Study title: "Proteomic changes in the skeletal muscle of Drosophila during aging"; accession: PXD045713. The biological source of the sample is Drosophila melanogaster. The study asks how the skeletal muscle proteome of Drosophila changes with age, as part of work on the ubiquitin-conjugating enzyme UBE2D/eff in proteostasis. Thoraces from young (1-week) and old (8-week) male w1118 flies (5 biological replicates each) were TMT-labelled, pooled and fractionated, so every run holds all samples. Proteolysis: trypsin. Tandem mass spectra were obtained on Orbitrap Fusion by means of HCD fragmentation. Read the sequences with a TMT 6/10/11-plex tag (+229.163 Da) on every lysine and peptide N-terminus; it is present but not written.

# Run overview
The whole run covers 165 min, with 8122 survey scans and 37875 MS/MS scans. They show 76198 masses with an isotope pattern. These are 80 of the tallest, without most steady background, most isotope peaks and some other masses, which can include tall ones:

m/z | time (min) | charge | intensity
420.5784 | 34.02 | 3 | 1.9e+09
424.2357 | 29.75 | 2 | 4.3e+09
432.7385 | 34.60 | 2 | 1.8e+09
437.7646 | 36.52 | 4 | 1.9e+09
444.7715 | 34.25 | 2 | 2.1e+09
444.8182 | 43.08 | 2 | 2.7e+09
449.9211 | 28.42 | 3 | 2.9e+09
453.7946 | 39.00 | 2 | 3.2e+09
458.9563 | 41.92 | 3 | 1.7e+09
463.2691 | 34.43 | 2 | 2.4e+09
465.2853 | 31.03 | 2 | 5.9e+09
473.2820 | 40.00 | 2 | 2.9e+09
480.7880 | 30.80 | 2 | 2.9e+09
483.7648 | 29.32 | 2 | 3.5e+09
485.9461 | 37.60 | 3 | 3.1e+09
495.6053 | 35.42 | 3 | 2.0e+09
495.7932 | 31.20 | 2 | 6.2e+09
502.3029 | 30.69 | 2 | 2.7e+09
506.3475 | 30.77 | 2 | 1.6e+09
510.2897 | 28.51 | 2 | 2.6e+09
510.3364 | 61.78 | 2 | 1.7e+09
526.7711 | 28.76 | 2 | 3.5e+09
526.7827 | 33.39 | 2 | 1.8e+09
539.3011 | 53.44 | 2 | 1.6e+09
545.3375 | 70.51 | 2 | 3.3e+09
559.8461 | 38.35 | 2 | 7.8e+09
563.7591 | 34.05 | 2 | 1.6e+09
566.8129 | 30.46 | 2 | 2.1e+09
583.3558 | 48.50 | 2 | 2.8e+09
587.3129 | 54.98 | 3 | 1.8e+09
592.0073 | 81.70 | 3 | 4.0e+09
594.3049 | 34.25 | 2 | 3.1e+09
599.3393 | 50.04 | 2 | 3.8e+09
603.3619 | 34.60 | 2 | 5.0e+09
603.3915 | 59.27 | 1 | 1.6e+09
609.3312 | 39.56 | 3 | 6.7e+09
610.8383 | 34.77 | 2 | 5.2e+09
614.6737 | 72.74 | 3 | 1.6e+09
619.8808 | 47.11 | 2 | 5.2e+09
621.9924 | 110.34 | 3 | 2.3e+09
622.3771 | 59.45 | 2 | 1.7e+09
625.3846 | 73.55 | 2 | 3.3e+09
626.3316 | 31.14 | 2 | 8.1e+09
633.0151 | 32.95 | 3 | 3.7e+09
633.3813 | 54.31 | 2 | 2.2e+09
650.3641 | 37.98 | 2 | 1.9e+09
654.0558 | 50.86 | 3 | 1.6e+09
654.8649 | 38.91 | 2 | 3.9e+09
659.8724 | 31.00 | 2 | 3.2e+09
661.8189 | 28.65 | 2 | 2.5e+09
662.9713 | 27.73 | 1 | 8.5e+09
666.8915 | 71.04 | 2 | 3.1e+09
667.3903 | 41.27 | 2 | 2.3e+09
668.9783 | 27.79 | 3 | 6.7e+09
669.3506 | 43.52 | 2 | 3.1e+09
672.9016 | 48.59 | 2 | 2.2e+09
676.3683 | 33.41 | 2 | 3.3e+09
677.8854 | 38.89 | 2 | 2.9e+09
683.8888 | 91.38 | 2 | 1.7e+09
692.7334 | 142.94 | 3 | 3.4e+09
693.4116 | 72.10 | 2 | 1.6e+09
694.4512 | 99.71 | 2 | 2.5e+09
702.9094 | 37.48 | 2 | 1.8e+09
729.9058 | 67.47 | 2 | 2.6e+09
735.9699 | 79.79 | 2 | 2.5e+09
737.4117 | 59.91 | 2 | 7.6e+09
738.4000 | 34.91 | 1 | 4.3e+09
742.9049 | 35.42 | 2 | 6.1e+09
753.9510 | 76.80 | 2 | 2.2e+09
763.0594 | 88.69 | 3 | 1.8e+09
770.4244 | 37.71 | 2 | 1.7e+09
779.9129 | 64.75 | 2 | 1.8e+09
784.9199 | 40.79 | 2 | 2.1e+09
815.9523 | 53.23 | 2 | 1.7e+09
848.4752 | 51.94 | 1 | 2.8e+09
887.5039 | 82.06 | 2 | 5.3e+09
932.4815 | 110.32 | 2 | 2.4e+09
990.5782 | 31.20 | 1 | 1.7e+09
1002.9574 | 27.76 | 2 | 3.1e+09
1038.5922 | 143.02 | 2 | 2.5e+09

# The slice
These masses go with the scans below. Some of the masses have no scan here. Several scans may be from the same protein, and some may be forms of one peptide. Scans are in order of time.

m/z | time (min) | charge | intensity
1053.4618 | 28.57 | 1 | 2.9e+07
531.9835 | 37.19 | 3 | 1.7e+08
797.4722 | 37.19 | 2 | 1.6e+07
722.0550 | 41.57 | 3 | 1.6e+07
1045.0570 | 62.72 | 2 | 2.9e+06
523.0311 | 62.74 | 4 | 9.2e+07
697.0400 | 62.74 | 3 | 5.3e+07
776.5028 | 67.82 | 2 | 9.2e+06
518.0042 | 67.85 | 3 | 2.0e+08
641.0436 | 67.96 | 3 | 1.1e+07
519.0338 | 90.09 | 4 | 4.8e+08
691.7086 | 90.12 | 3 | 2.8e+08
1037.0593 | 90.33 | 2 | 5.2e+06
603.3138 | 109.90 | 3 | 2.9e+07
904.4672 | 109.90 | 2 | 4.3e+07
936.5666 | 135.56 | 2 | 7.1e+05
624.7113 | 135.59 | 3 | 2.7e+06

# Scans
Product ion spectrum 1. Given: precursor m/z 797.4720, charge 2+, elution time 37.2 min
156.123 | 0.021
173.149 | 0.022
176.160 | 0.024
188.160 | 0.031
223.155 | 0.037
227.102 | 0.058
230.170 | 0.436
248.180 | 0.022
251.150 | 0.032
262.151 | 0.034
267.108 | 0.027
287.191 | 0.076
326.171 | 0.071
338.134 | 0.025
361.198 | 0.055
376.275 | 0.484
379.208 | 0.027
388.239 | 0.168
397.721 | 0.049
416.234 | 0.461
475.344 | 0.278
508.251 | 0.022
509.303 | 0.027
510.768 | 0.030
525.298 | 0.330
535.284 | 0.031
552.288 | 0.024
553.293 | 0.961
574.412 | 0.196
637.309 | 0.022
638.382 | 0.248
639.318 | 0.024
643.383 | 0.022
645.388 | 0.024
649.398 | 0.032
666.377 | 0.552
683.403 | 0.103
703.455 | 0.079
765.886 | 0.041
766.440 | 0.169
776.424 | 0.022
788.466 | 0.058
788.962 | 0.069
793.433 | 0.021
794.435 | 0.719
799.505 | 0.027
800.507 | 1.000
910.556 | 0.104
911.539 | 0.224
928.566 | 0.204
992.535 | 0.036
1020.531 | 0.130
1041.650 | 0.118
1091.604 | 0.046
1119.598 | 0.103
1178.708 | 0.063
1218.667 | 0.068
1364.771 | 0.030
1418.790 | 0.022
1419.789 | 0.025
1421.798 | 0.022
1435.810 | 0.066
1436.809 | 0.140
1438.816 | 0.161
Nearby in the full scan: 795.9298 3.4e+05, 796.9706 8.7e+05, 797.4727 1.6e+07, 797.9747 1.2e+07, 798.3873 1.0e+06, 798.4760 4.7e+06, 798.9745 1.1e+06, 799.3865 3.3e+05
Assigned peaks: y1 +K at 376.275, y2 +V at 475.344, y3 +V at 574.412, y4 +E at 703.455, y5 +P at 800.507, y6 +Q at 928.566, y7 +I at 1041.650, y8 +H at 1178.708, b1 +G at 287.191, b2 +E at 416.234, b3 +H at 553.293, b4 +I at 666.377, b5 +Q at 794.435, b5++ at 397.721, b7 +PE at 1020.531, b7++ at 510.768, b8 +V at 1119.598, b9 +V at 1218.667, y6-H2O at 910.556, y6-NH3 at 911.539, b3-H2O at 535.284, b5-H2O at 776.424, a2 at 388.239, a3 at 525.298, a4 at 638.382, a5 at 766.440, a7 at 992.535, a8 at 1091.604, precursor-H2O++ at 788.466, precursor-NH3++ at 788.962, HI-CO internal at 223.155, PE internal at 227.102, HI internal at 251.150, EH internal at 267.108, PEV internal at 326.171, HIQ internal at 379.208, EHIQ internal at 508.251, tag ion at 230.170
Putative peptide: GEHIQPEVVK, 99%

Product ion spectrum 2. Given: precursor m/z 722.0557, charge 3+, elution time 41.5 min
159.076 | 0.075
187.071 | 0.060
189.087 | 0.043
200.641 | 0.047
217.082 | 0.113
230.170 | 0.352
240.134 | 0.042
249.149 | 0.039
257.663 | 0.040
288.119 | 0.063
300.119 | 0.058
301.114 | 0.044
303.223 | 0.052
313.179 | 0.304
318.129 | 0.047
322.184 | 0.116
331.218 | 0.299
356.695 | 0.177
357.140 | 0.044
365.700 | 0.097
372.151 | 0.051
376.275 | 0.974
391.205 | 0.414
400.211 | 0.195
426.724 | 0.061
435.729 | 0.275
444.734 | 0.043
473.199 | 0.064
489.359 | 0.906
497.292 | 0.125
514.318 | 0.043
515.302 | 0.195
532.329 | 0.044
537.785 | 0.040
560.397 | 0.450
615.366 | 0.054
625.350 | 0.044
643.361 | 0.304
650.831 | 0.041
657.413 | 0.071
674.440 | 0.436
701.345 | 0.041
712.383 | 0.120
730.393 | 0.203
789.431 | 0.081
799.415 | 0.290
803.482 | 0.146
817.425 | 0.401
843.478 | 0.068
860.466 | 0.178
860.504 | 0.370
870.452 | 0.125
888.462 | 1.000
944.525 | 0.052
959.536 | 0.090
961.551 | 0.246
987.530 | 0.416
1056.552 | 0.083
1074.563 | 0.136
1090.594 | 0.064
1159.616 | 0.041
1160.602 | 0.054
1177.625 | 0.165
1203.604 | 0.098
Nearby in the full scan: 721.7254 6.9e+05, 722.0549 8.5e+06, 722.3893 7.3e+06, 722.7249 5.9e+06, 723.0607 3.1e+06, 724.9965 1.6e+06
Assigned peaks: y1 +K at 376.275, y2 +L at 489.359, y3 +A at 560.397, y4 +N at 674.440, y5 +E at 803.482, y6 +G at 860.504, y7 +T at 961.551, y8 +E at 1090.594, y9 +S at 1177.625, b1 +T at 331.218, b3 +PS at 515.302, b4 +Q at 643.361, b5 +S at 730.393, b6 +S at 817.425, b7 +A at 888.462, b8 +V at 987.530, b9 +S at 1074.563, b10 +E at 1203.604, y4-NH3 at 657.413, y6-NH3 at 843.478, y7-NH3 at 944.525, y9-H2O at 1159.616, y9-NH3 at 1160.602, b3-H2O at 497.292, b4-H2O at 625.350, b5-H2O at 712.383, b6-H2O at 799.415, b7-H2O at 870.452, b9-H2O at 1056.552, a1 at 303.223, a4 at 615.366, a6 at 789.431, a7 at 860.466, a8 at 959.536, SA internal at 159.076, GE internal at 187.071, SE-CO internal at 189.087, SE internal at 217.082, ETG internal at 288.119, SET-H2O internal at 300.119, GEN internal at 301.114, SET internal at 318.129, GENA internal at 372.151, tag ion at 230.170
Putative peptide: TPSQSSAVSETGENALK, 99%

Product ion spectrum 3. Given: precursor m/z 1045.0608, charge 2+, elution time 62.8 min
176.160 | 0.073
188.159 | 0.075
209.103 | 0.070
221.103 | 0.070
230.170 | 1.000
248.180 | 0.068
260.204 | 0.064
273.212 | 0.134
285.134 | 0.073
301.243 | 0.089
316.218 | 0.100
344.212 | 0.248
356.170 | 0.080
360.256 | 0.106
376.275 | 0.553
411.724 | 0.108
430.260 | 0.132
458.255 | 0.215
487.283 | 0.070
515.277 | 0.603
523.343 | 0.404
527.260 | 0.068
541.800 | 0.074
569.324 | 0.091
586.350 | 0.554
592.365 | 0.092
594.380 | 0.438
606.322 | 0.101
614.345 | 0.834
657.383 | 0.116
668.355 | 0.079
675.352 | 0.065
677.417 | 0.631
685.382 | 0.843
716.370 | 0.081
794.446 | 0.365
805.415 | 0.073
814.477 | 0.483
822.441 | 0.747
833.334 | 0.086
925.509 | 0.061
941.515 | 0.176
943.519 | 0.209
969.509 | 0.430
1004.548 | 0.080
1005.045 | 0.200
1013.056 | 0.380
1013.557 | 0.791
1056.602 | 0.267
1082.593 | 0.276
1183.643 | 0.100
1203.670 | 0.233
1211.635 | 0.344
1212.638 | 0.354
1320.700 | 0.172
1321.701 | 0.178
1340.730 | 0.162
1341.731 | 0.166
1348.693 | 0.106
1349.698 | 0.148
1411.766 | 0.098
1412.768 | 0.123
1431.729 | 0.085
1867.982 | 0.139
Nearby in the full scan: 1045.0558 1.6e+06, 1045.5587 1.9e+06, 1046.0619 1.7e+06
Assigned peaks: y1 +K at 376.275, y2 +F at 523.343, y3 +A at 594.380, b1 +N at 344.212, b2 +N at 458.255, b3 +G at 515.277, b4 +V at 614.345, b5 +A at 685.382, b6 +H at 822.441, b7 +F at 969.509, b8 +L at 1082.593, b8++ at 541.800, b9 +E at 1211.635, b9++ at 606.322, b10 +H at 1348.693, y4-CH4SO at 677.417, y5-CH4SO at 814.477, y6-CH4SO at 943.519, y7-CH4SO at 1056.602, y8-CH4SO at 1203.670, y9-CH4SO at 1340.730, y10-CH4SO at 1411.766, b5-NH3 at 668.355, b6-NH3 at 805.415, b11-CH4SO at 1431.729, a1 at 316.218, a2 at 430.260, a3 at 487.283, a4 at 586.350, a5 at 657.383, a6 at 794.446, a7 at 941.515, a9 at 1183.643, a10 at 1320.700, precursor-CH4SO++ at 1013.056, AH internal at 209.103, HF internal at 285.134, AHF internal at 356.170, HFLE internal at 527.260, tag ion at 230.170, precursor-CH4SO++ M+1 at 1013.557, b9 M+1 at 1212.638, a10 M+1 at 1321.701, y9-CH4SO M+1 at 1341.731, b10 M+1 at 1349.698, y10-CH4SO M+1 at 1412.768
Putative peptide: NNGVAHFLEHM[+15.9949]AFK, 99%

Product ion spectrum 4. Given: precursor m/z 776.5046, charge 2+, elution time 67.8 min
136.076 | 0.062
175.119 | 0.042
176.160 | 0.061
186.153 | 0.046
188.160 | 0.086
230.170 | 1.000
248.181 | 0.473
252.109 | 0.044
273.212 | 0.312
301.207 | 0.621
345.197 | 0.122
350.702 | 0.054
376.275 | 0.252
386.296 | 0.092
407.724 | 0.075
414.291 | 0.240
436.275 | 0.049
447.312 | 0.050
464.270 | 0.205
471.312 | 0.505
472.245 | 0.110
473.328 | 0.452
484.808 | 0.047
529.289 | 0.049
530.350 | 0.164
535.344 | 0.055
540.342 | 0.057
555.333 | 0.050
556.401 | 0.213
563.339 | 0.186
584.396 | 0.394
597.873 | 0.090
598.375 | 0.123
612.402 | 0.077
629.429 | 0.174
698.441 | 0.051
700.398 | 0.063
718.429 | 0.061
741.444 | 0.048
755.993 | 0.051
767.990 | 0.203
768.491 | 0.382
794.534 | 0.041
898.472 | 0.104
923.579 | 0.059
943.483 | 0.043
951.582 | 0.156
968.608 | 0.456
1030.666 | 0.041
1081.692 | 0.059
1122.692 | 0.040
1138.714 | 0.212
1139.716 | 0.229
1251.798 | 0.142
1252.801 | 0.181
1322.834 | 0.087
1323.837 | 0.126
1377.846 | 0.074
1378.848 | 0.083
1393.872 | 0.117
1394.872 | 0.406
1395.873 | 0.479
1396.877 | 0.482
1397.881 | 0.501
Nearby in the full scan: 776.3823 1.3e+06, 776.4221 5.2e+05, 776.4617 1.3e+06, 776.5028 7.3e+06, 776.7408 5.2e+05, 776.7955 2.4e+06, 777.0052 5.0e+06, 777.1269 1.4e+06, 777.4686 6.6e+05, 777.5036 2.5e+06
Assigned peaks: y1 +K at 376.275, y2 +P at 473.328, y3 +R at 629.429, y6 +PIE at 968.608, y6++ at 484.808, y7 +L at 1081.692, y8 +G at 1138.714, y9 +L at 1251.798, b1 +A at 301.207, b2 +L at 414.291, b3 +G at 471.312, b4 +L at 584.396, b6 +PI at 794.534, b7 +E at 923.579, b8++ +R at 540.342, y3-NH3 at 612.402, y4-NH3 at 741.444, y6-NH3 at 951.582, a1 at 273.212, a2 at 386.296, a4 at 556.401, precursor-NH3++ at 767.990, tag ion at 230.170, y8 M+1 at 1139.716, y9 M+1 at 1252.801
Putative peptide: ALGLPIERPK, 99%

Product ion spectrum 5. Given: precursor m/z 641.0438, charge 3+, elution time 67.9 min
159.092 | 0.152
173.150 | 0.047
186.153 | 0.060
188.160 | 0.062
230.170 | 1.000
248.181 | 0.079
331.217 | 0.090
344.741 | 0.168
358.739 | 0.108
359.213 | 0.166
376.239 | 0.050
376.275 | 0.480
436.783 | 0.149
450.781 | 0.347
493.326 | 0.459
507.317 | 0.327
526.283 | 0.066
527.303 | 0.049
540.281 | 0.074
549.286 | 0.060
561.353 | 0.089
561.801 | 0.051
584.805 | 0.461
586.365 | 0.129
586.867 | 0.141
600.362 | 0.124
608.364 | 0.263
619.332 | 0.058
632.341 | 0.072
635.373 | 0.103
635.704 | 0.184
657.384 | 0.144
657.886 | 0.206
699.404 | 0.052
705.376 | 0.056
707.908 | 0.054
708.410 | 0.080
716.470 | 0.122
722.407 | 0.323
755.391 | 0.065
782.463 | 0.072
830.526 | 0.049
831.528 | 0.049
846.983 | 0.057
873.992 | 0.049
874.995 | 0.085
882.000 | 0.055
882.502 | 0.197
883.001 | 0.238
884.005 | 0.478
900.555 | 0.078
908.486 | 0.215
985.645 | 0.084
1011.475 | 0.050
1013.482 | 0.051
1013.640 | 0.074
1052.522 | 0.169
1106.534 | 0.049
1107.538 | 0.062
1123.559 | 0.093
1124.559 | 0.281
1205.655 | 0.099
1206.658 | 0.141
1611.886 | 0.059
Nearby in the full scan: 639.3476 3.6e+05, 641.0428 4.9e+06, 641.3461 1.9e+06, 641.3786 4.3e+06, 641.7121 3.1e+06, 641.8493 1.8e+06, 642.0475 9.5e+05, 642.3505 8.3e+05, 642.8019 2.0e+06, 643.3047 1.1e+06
Assigned peaks: y1 +K at 376.275, y2 +M at 507.317, y3 +T at 608.364, y4 +N at 722.407, y5 +W at 908.486, y8 +PSI at 1205.655, b1 +E at 359.213, b2 +K at 716.470, b2++ at 358.739, b4 +PS at 900.555, b4++ at 450.781, b5 +I at 1013.640, b6++ +W at 600.362, b7++ +N at 657.384, b8++ +T at 707.908, y4-NH3 at 705.376, a1 at 331.217, a5 at 985.645, precursor-NH3+++ at 635.373, imm W at 159.092, tag ion at 230.170, precursor-NH3+++ M+1 at 635.704, b7++ M+1 at 657.886, b8++ M+1 at 708.410, y8 M+1 at 1206.658
Putative peptide: EKPSIWNTMK, 99%

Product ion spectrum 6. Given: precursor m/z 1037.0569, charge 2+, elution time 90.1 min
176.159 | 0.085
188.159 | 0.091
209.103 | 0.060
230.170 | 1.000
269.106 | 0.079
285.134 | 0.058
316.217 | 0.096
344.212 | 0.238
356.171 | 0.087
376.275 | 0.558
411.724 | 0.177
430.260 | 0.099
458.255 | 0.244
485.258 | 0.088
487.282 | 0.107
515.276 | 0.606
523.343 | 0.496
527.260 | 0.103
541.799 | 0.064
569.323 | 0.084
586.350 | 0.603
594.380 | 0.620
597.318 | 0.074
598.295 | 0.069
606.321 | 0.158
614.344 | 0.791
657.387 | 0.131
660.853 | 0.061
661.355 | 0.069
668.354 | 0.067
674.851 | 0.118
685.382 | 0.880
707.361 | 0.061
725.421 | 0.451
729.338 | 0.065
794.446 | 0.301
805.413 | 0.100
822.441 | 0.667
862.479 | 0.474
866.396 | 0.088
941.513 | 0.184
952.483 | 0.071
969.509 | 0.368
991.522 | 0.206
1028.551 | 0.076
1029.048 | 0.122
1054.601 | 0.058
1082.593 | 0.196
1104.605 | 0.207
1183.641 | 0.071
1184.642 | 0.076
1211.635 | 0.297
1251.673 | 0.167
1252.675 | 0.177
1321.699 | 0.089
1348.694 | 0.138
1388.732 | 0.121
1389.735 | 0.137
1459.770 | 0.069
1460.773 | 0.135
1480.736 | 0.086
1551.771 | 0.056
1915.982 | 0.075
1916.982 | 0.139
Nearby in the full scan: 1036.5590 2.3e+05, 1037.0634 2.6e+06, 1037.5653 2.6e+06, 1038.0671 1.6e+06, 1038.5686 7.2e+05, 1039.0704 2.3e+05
Against scan 3, this peptide measures about 16.01 Da lighter. Shared peaks include scan 3's b8, b8++, b9, b9++, b10, y1, y2 and y3.
Assigned peaks: y1 +K at 376.275, y2 +F at 523.343, y3 +A at 594.380, y4 +M at 725.421, y5 +H at 862.479, y6 +E at 991.522, y7 +L at 1104.605, y8 +F at 1251.673, y9 +H at 1388.732, y10 +A at 1459.770, b1 +N at 344.212, b2 +N at 458.255, b3 +G at 515.276, b4 +V at 614.344, b5 +A at 685.382, b6 +H at 822.441, b7 +F at 969.509, b7++ at 485.258, b8 +L at 1082.593, b8++ at 541.799, b9 +E at 1211.635, b9++ at 606.321, b10 +H at 1348.694, b10++ at 674.851, b4-NH3 at 597.318, b5-NH3 at 668.354, b6-NH3 at 805.413, b7-NH3 at 952.483, a1 at 316.217, a2 at 430.260, a3 at 487.282, a4 at 586.350, a5 at 657.387, a6 at 794.446, a7 at 941.513, a8 at 1054.601, a9 at 1183.641, precursor-NH3++ at 1028.551, AH internal at 209.103, HM internal at 269.106, HF internal at 285.134, AHF internal at 356.171, HFLE internal at 527.260, tag ion at 230.170, precursor-NH3++ M+1 at 1029.048, a9 M+1 at 1184.642, y8 M+1 at 1252.675, y9 M+1 at 1389.735
Putative peptide: NNGVAHFLEHMAFK, 99%

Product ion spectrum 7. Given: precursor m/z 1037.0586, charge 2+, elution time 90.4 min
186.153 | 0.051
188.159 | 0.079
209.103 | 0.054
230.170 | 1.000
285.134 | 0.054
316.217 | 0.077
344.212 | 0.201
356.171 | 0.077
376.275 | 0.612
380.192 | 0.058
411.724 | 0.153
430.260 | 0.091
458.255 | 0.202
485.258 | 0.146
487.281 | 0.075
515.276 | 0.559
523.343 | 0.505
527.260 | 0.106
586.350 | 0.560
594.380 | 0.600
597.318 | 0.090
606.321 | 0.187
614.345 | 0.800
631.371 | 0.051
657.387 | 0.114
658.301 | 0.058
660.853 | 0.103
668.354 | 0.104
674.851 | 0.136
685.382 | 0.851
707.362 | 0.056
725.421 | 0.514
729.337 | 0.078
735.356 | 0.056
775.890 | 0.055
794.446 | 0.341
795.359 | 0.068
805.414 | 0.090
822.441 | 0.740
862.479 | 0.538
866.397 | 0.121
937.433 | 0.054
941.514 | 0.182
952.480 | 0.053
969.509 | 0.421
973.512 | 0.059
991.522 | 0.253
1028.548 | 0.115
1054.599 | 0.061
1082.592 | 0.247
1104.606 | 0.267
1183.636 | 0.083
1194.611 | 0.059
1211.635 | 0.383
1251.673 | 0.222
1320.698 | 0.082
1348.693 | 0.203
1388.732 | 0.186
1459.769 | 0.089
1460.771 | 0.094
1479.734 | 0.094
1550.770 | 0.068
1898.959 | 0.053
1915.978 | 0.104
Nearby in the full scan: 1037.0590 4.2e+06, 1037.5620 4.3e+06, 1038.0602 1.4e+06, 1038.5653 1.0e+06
Same precursor as scan 6 and at about the same time. Shared peaks include that scan's y3, y4, y5, y6, y7, y8, y9 and y10.
Assigned peaks: y1 +K at 376.275, y2 +F at 523.343, y3 +A at 594.380, y4 +M at 725.421, y5 +H at 862.479, y6 +E at 991.522, y7 +L at 1104.606, y8 +F at 1251.673, y9 +H at 1388.732, y10 +A at 1459.769, b1 +N at 344.212, b2 +N at 458.255, b3 +G at 515.276, b4 +V at 614.345, b5 +A at 685.382, b6 +H at 822.441, b7 +F at 969.509, b7++ at 485.258, b8 +L at 1082.592, b9 +E at 1211.635, b9++ at 606.321, b10 +H at 1348.693, b10++ at 674.851, b11 +M at 1479.734, b12 +A at 1550.770, b12++ at 775.890, y6-H2O at 973.512, b4-NH3 at 597.318, b5-NH3 at 668.354, b6-NH3 at 805.414, b7-NH3 at 952.480, b9-NH3 at 1194.611, a1 at 316.217, a2 at 430.260, a3 at 487.281, a4 at 586.350, a5 at 657.387, a6 at 794.446, a7 at 941.514, a8 at 1054.599, a9 at 1183.636, a10 at 1320.698, precursor-NH3++ at 1028.548, AH internal at 209.103, HF internal at 285.134, AHF internal at 356.171, LEH internal at 380.192, HFLE internal at 527.260, tag ion at 230.170, y10 M+1 at 1460.771
Putative peptide: NNGVAHFLEHMAFK, 99%

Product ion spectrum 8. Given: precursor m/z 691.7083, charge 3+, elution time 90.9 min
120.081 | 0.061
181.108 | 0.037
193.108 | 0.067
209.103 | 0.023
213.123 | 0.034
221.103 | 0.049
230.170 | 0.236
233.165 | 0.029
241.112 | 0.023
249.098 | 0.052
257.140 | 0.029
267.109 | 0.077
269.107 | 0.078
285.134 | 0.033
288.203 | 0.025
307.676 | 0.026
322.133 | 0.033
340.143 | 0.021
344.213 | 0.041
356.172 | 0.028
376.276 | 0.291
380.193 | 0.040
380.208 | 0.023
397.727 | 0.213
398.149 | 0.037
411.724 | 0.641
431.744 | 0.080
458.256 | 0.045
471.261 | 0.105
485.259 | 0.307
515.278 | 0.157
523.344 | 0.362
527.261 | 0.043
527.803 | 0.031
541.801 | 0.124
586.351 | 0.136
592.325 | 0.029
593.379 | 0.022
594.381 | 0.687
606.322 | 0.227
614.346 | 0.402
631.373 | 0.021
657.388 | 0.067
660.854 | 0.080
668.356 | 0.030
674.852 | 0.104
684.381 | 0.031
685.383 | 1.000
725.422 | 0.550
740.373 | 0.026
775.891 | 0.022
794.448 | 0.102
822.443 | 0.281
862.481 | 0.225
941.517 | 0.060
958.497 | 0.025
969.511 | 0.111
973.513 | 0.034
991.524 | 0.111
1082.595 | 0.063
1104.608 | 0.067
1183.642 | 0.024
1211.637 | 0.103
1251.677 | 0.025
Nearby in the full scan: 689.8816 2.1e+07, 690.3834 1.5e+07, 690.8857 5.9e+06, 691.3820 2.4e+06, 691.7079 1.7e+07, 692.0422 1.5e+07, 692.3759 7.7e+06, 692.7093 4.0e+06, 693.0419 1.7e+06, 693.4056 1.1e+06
Same neutral mass as scan 7, in a different charge state. The peaks in common include that scan's y1, y2, y3, y4, y5, y6, y7 and y8.
Assigned peaks: y1 +K at 376.276, y2 +F at 523.344, y3 +A at 594.381, y4 +M at 725.422, y5 +H at 862.481, y5++ at 431.744, y6 +E at 991.524, y7 +L at 1104.608, y8 +F at 1251.677, b1 +N at 344.213, b2 +N at 458.256, b3 +G at 515.278, b4 +V at 614.346, b5 +A at 685.383, b6 +H at 822.443, b6++ at 411.724, b7 +F at 969.511, b7++ at 485.259, b8 +L at 1082.595, b8++ at 541.801, b9 +E at 1211.637, b9++ at 606.322, b10++ +H at 674.852, b11++ +M at 740.373, b12++ +A at 775.891, y6-H2O at 973.513, b5-NH3 at 668.356, a4 at 586.351, a5 at 657.388, a6 at 794.448, a7 at 941.517, a9 at 1183.642, AH-CO internal at 181.108, AH internal at 209.103, HM-CO internal at 241.112, EH-H2O internal at 249.098, HF-CO internal at 257.140, EH internal at 267.109, HM internal at 269.107, HF internal at 285.134, HMA internal at 340.143, AHF internal at 356.172, LEH internal at 380.193, EHM internal at 398.149, HFLE internal at 527.261, imm F at 120.081, tag ion at 230.170
Putative peptide: NNGVAHFLEHMAFK, 99%

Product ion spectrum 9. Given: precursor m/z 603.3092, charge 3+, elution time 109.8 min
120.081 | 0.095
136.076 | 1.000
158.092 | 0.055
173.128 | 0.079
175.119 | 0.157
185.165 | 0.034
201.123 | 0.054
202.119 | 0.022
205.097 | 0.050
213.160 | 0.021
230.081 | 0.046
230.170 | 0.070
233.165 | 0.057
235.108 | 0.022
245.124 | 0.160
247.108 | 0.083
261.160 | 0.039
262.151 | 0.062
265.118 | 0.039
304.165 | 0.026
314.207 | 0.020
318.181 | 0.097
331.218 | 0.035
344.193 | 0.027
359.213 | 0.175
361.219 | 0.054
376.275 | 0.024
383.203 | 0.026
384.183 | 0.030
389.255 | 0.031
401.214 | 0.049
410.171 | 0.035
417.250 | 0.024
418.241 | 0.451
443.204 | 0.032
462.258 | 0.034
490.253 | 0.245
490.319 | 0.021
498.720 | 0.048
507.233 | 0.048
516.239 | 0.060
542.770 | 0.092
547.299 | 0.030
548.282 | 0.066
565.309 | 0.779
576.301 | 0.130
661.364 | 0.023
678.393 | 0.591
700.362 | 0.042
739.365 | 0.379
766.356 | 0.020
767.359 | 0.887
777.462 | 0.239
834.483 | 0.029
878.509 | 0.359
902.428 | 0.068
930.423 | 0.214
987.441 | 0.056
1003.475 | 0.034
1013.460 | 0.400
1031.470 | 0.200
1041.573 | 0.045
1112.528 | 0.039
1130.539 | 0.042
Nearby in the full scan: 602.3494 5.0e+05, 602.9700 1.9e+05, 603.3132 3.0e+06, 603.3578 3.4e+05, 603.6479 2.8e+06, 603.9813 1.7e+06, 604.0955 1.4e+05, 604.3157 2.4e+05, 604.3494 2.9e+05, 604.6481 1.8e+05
Assigned peaks: y1 +R at 175.119, y2 +S at 262.151, y3 +V at 361.219, y4 +G at 418.241, y5 +F at 565.309, y6 +L at 678.393, y7 +V at 777.462, y8 +T at 878.509, y9 +Y at 1041.573, b1 +E at 359.213, b2 +M at 490.253, b4 +NY at 767.359, b5 +Y at 930.423, b6 +T at 1031.470, b7 +V at 1130.539, y1-NH3 at 158.092, y2-NH3 at 245.124, y3-NH3 at 344.193, y4-NH3 at 401.214, y5-H2O at 547.299, y5-NH3 at 548.282, y6-NH3 at 661.364, b6-H2O at 1013.460, b7-H2O at 1112.528, a1 at 331.218, a2 at 462.258, a3 at 576.301, a4 at 739.365, a5 at 902.428, a6 at 1003.475, TV-CO internal at 173.128, VL-CO internal at 185.165, TV internal at 201.123, FG internal at 205.097, VL internal at 213.160, LF-CO internal at 233.165, YT-H2O internal at 247.108, LF internal at 261.160, YT internal at 265.118, FGV internal at 304.165, TVL internal at 314.207, LFG internal at 318.181, VLFG internal at 417.250, imm F at 120.081, imm Y at 136.076, tag ion at 230.170
Putative peptide: EMNYYTVLFGVSR, 90%

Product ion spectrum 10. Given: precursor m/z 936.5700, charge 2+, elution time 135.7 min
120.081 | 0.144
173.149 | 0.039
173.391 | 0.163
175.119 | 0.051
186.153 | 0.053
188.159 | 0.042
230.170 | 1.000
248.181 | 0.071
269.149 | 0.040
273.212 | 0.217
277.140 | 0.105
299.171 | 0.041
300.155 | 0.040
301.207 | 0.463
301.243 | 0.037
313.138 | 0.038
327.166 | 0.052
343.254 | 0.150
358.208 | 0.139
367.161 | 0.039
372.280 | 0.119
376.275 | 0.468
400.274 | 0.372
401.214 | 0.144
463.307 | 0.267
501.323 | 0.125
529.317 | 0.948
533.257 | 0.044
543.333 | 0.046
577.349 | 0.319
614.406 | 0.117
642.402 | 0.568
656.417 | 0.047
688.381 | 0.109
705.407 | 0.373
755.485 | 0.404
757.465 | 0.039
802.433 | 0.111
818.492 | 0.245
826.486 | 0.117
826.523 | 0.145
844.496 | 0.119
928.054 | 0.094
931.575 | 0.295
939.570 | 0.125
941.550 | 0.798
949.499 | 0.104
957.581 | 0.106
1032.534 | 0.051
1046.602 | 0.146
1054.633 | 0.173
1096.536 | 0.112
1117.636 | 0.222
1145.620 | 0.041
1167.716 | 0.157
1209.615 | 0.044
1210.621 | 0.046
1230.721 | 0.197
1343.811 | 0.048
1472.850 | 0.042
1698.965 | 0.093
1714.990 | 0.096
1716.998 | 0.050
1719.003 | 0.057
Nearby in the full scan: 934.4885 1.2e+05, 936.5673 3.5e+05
Assigned peaks: y1 +K at 376.275, y2 +S at 463.307, y3 +N at 577.349, y4 +Q at 705.407, y5 +I at 818.492, y6 +I at 931.575, y7 +D at 1046.602, y8 +A at 1117.636, y9 +L at 1230.721, y10 +I at 1343.811, y11 +E at 1472.850, b1 +A at 301.207, b2 +V at 400.274, b3 +E at 529.317, b4 +I at 642.402, b5 +L at 755.485, b6 +A at 826.523, b7 +D at 941.550, b8 +I at 1054.633, b9 +I at 1167.716, y4-NH3 at 688.381, a1 at 273.212, a2 at 372.280, a3 at 501.323, a4 at 614.406, precursor-NH3++ at 928.054, LAD internal at 300.155, tag ion at 230.170
Putative peptide: AVEILADIIQNSK, 90%

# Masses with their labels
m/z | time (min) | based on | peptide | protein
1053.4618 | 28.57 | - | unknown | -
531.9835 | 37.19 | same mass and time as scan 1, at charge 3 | GEHIQPEVVK | Ugt37D1
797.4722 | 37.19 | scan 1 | GEHIQPEVVK | Ugt37D1
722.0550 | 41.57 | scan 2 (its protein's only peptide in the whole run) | TPSQSSAVSETGENALK | Use1 (rests on one peptide)
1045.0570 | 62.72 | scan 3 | NNGVAHFLEHM[+15.9949]AFK | UQCR-C1
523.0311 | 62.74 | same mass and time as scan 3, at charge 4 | NNGVAHFLEHM[+15.9949]AFK | UQCR-C1
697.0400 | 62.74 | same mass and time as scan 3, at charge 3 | NNGVAHFLEHM[+15.9949]AFK | UQCR-C1
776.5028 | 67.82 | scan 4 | ALGLPIERPK | Cs1
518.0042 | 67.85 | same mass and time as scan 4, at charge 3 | ALGLPIERPK | Cs1
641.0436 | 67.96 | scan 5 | EKPSIWNTMK | Ugt37D1
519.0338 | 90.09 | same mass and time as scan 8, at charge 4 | NNGVAHFLEHMAFK | UQCR-C1
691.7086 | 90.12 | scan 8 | NNGVAHFLEHMAFK | UQCR-C1
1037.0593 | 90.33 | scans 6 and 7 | NNGVAHFLEHMAFK | UQCR-C1
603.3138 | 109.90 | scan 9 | EMNYYTVLFGVSR | Cs1
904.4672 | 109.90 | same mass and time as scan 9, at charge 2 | EMNYYTVLFGVSR | Cs1
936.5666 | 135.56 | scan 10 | AVEILADIIQNSK | UQCR-C1
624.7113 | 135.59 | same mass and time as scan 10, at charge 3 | AVEILADIIQNSK | UQCR-C1

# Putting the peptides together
- Scans 1 and 5: 2 peptides of RE03785p (Ugt37D1, Q8SZD9). These scans cover residues 104-113 and 320-329 of its 543 residues.
- Scans 3, 6, 7, 8 and 10: 2 peptides of Mitochondrial-processing peptidase subunit beta (UQCR-C1, Q9VFF0). These scans cover residues 79-92 and 136-148 of its 470 residues.
- Scans 4 and 9: 2 peptides of Probable citrate synthase, mitochondrial (Cs1, Q9W401). These scans cover residues 417-429 and 442-451 of its 464 residues.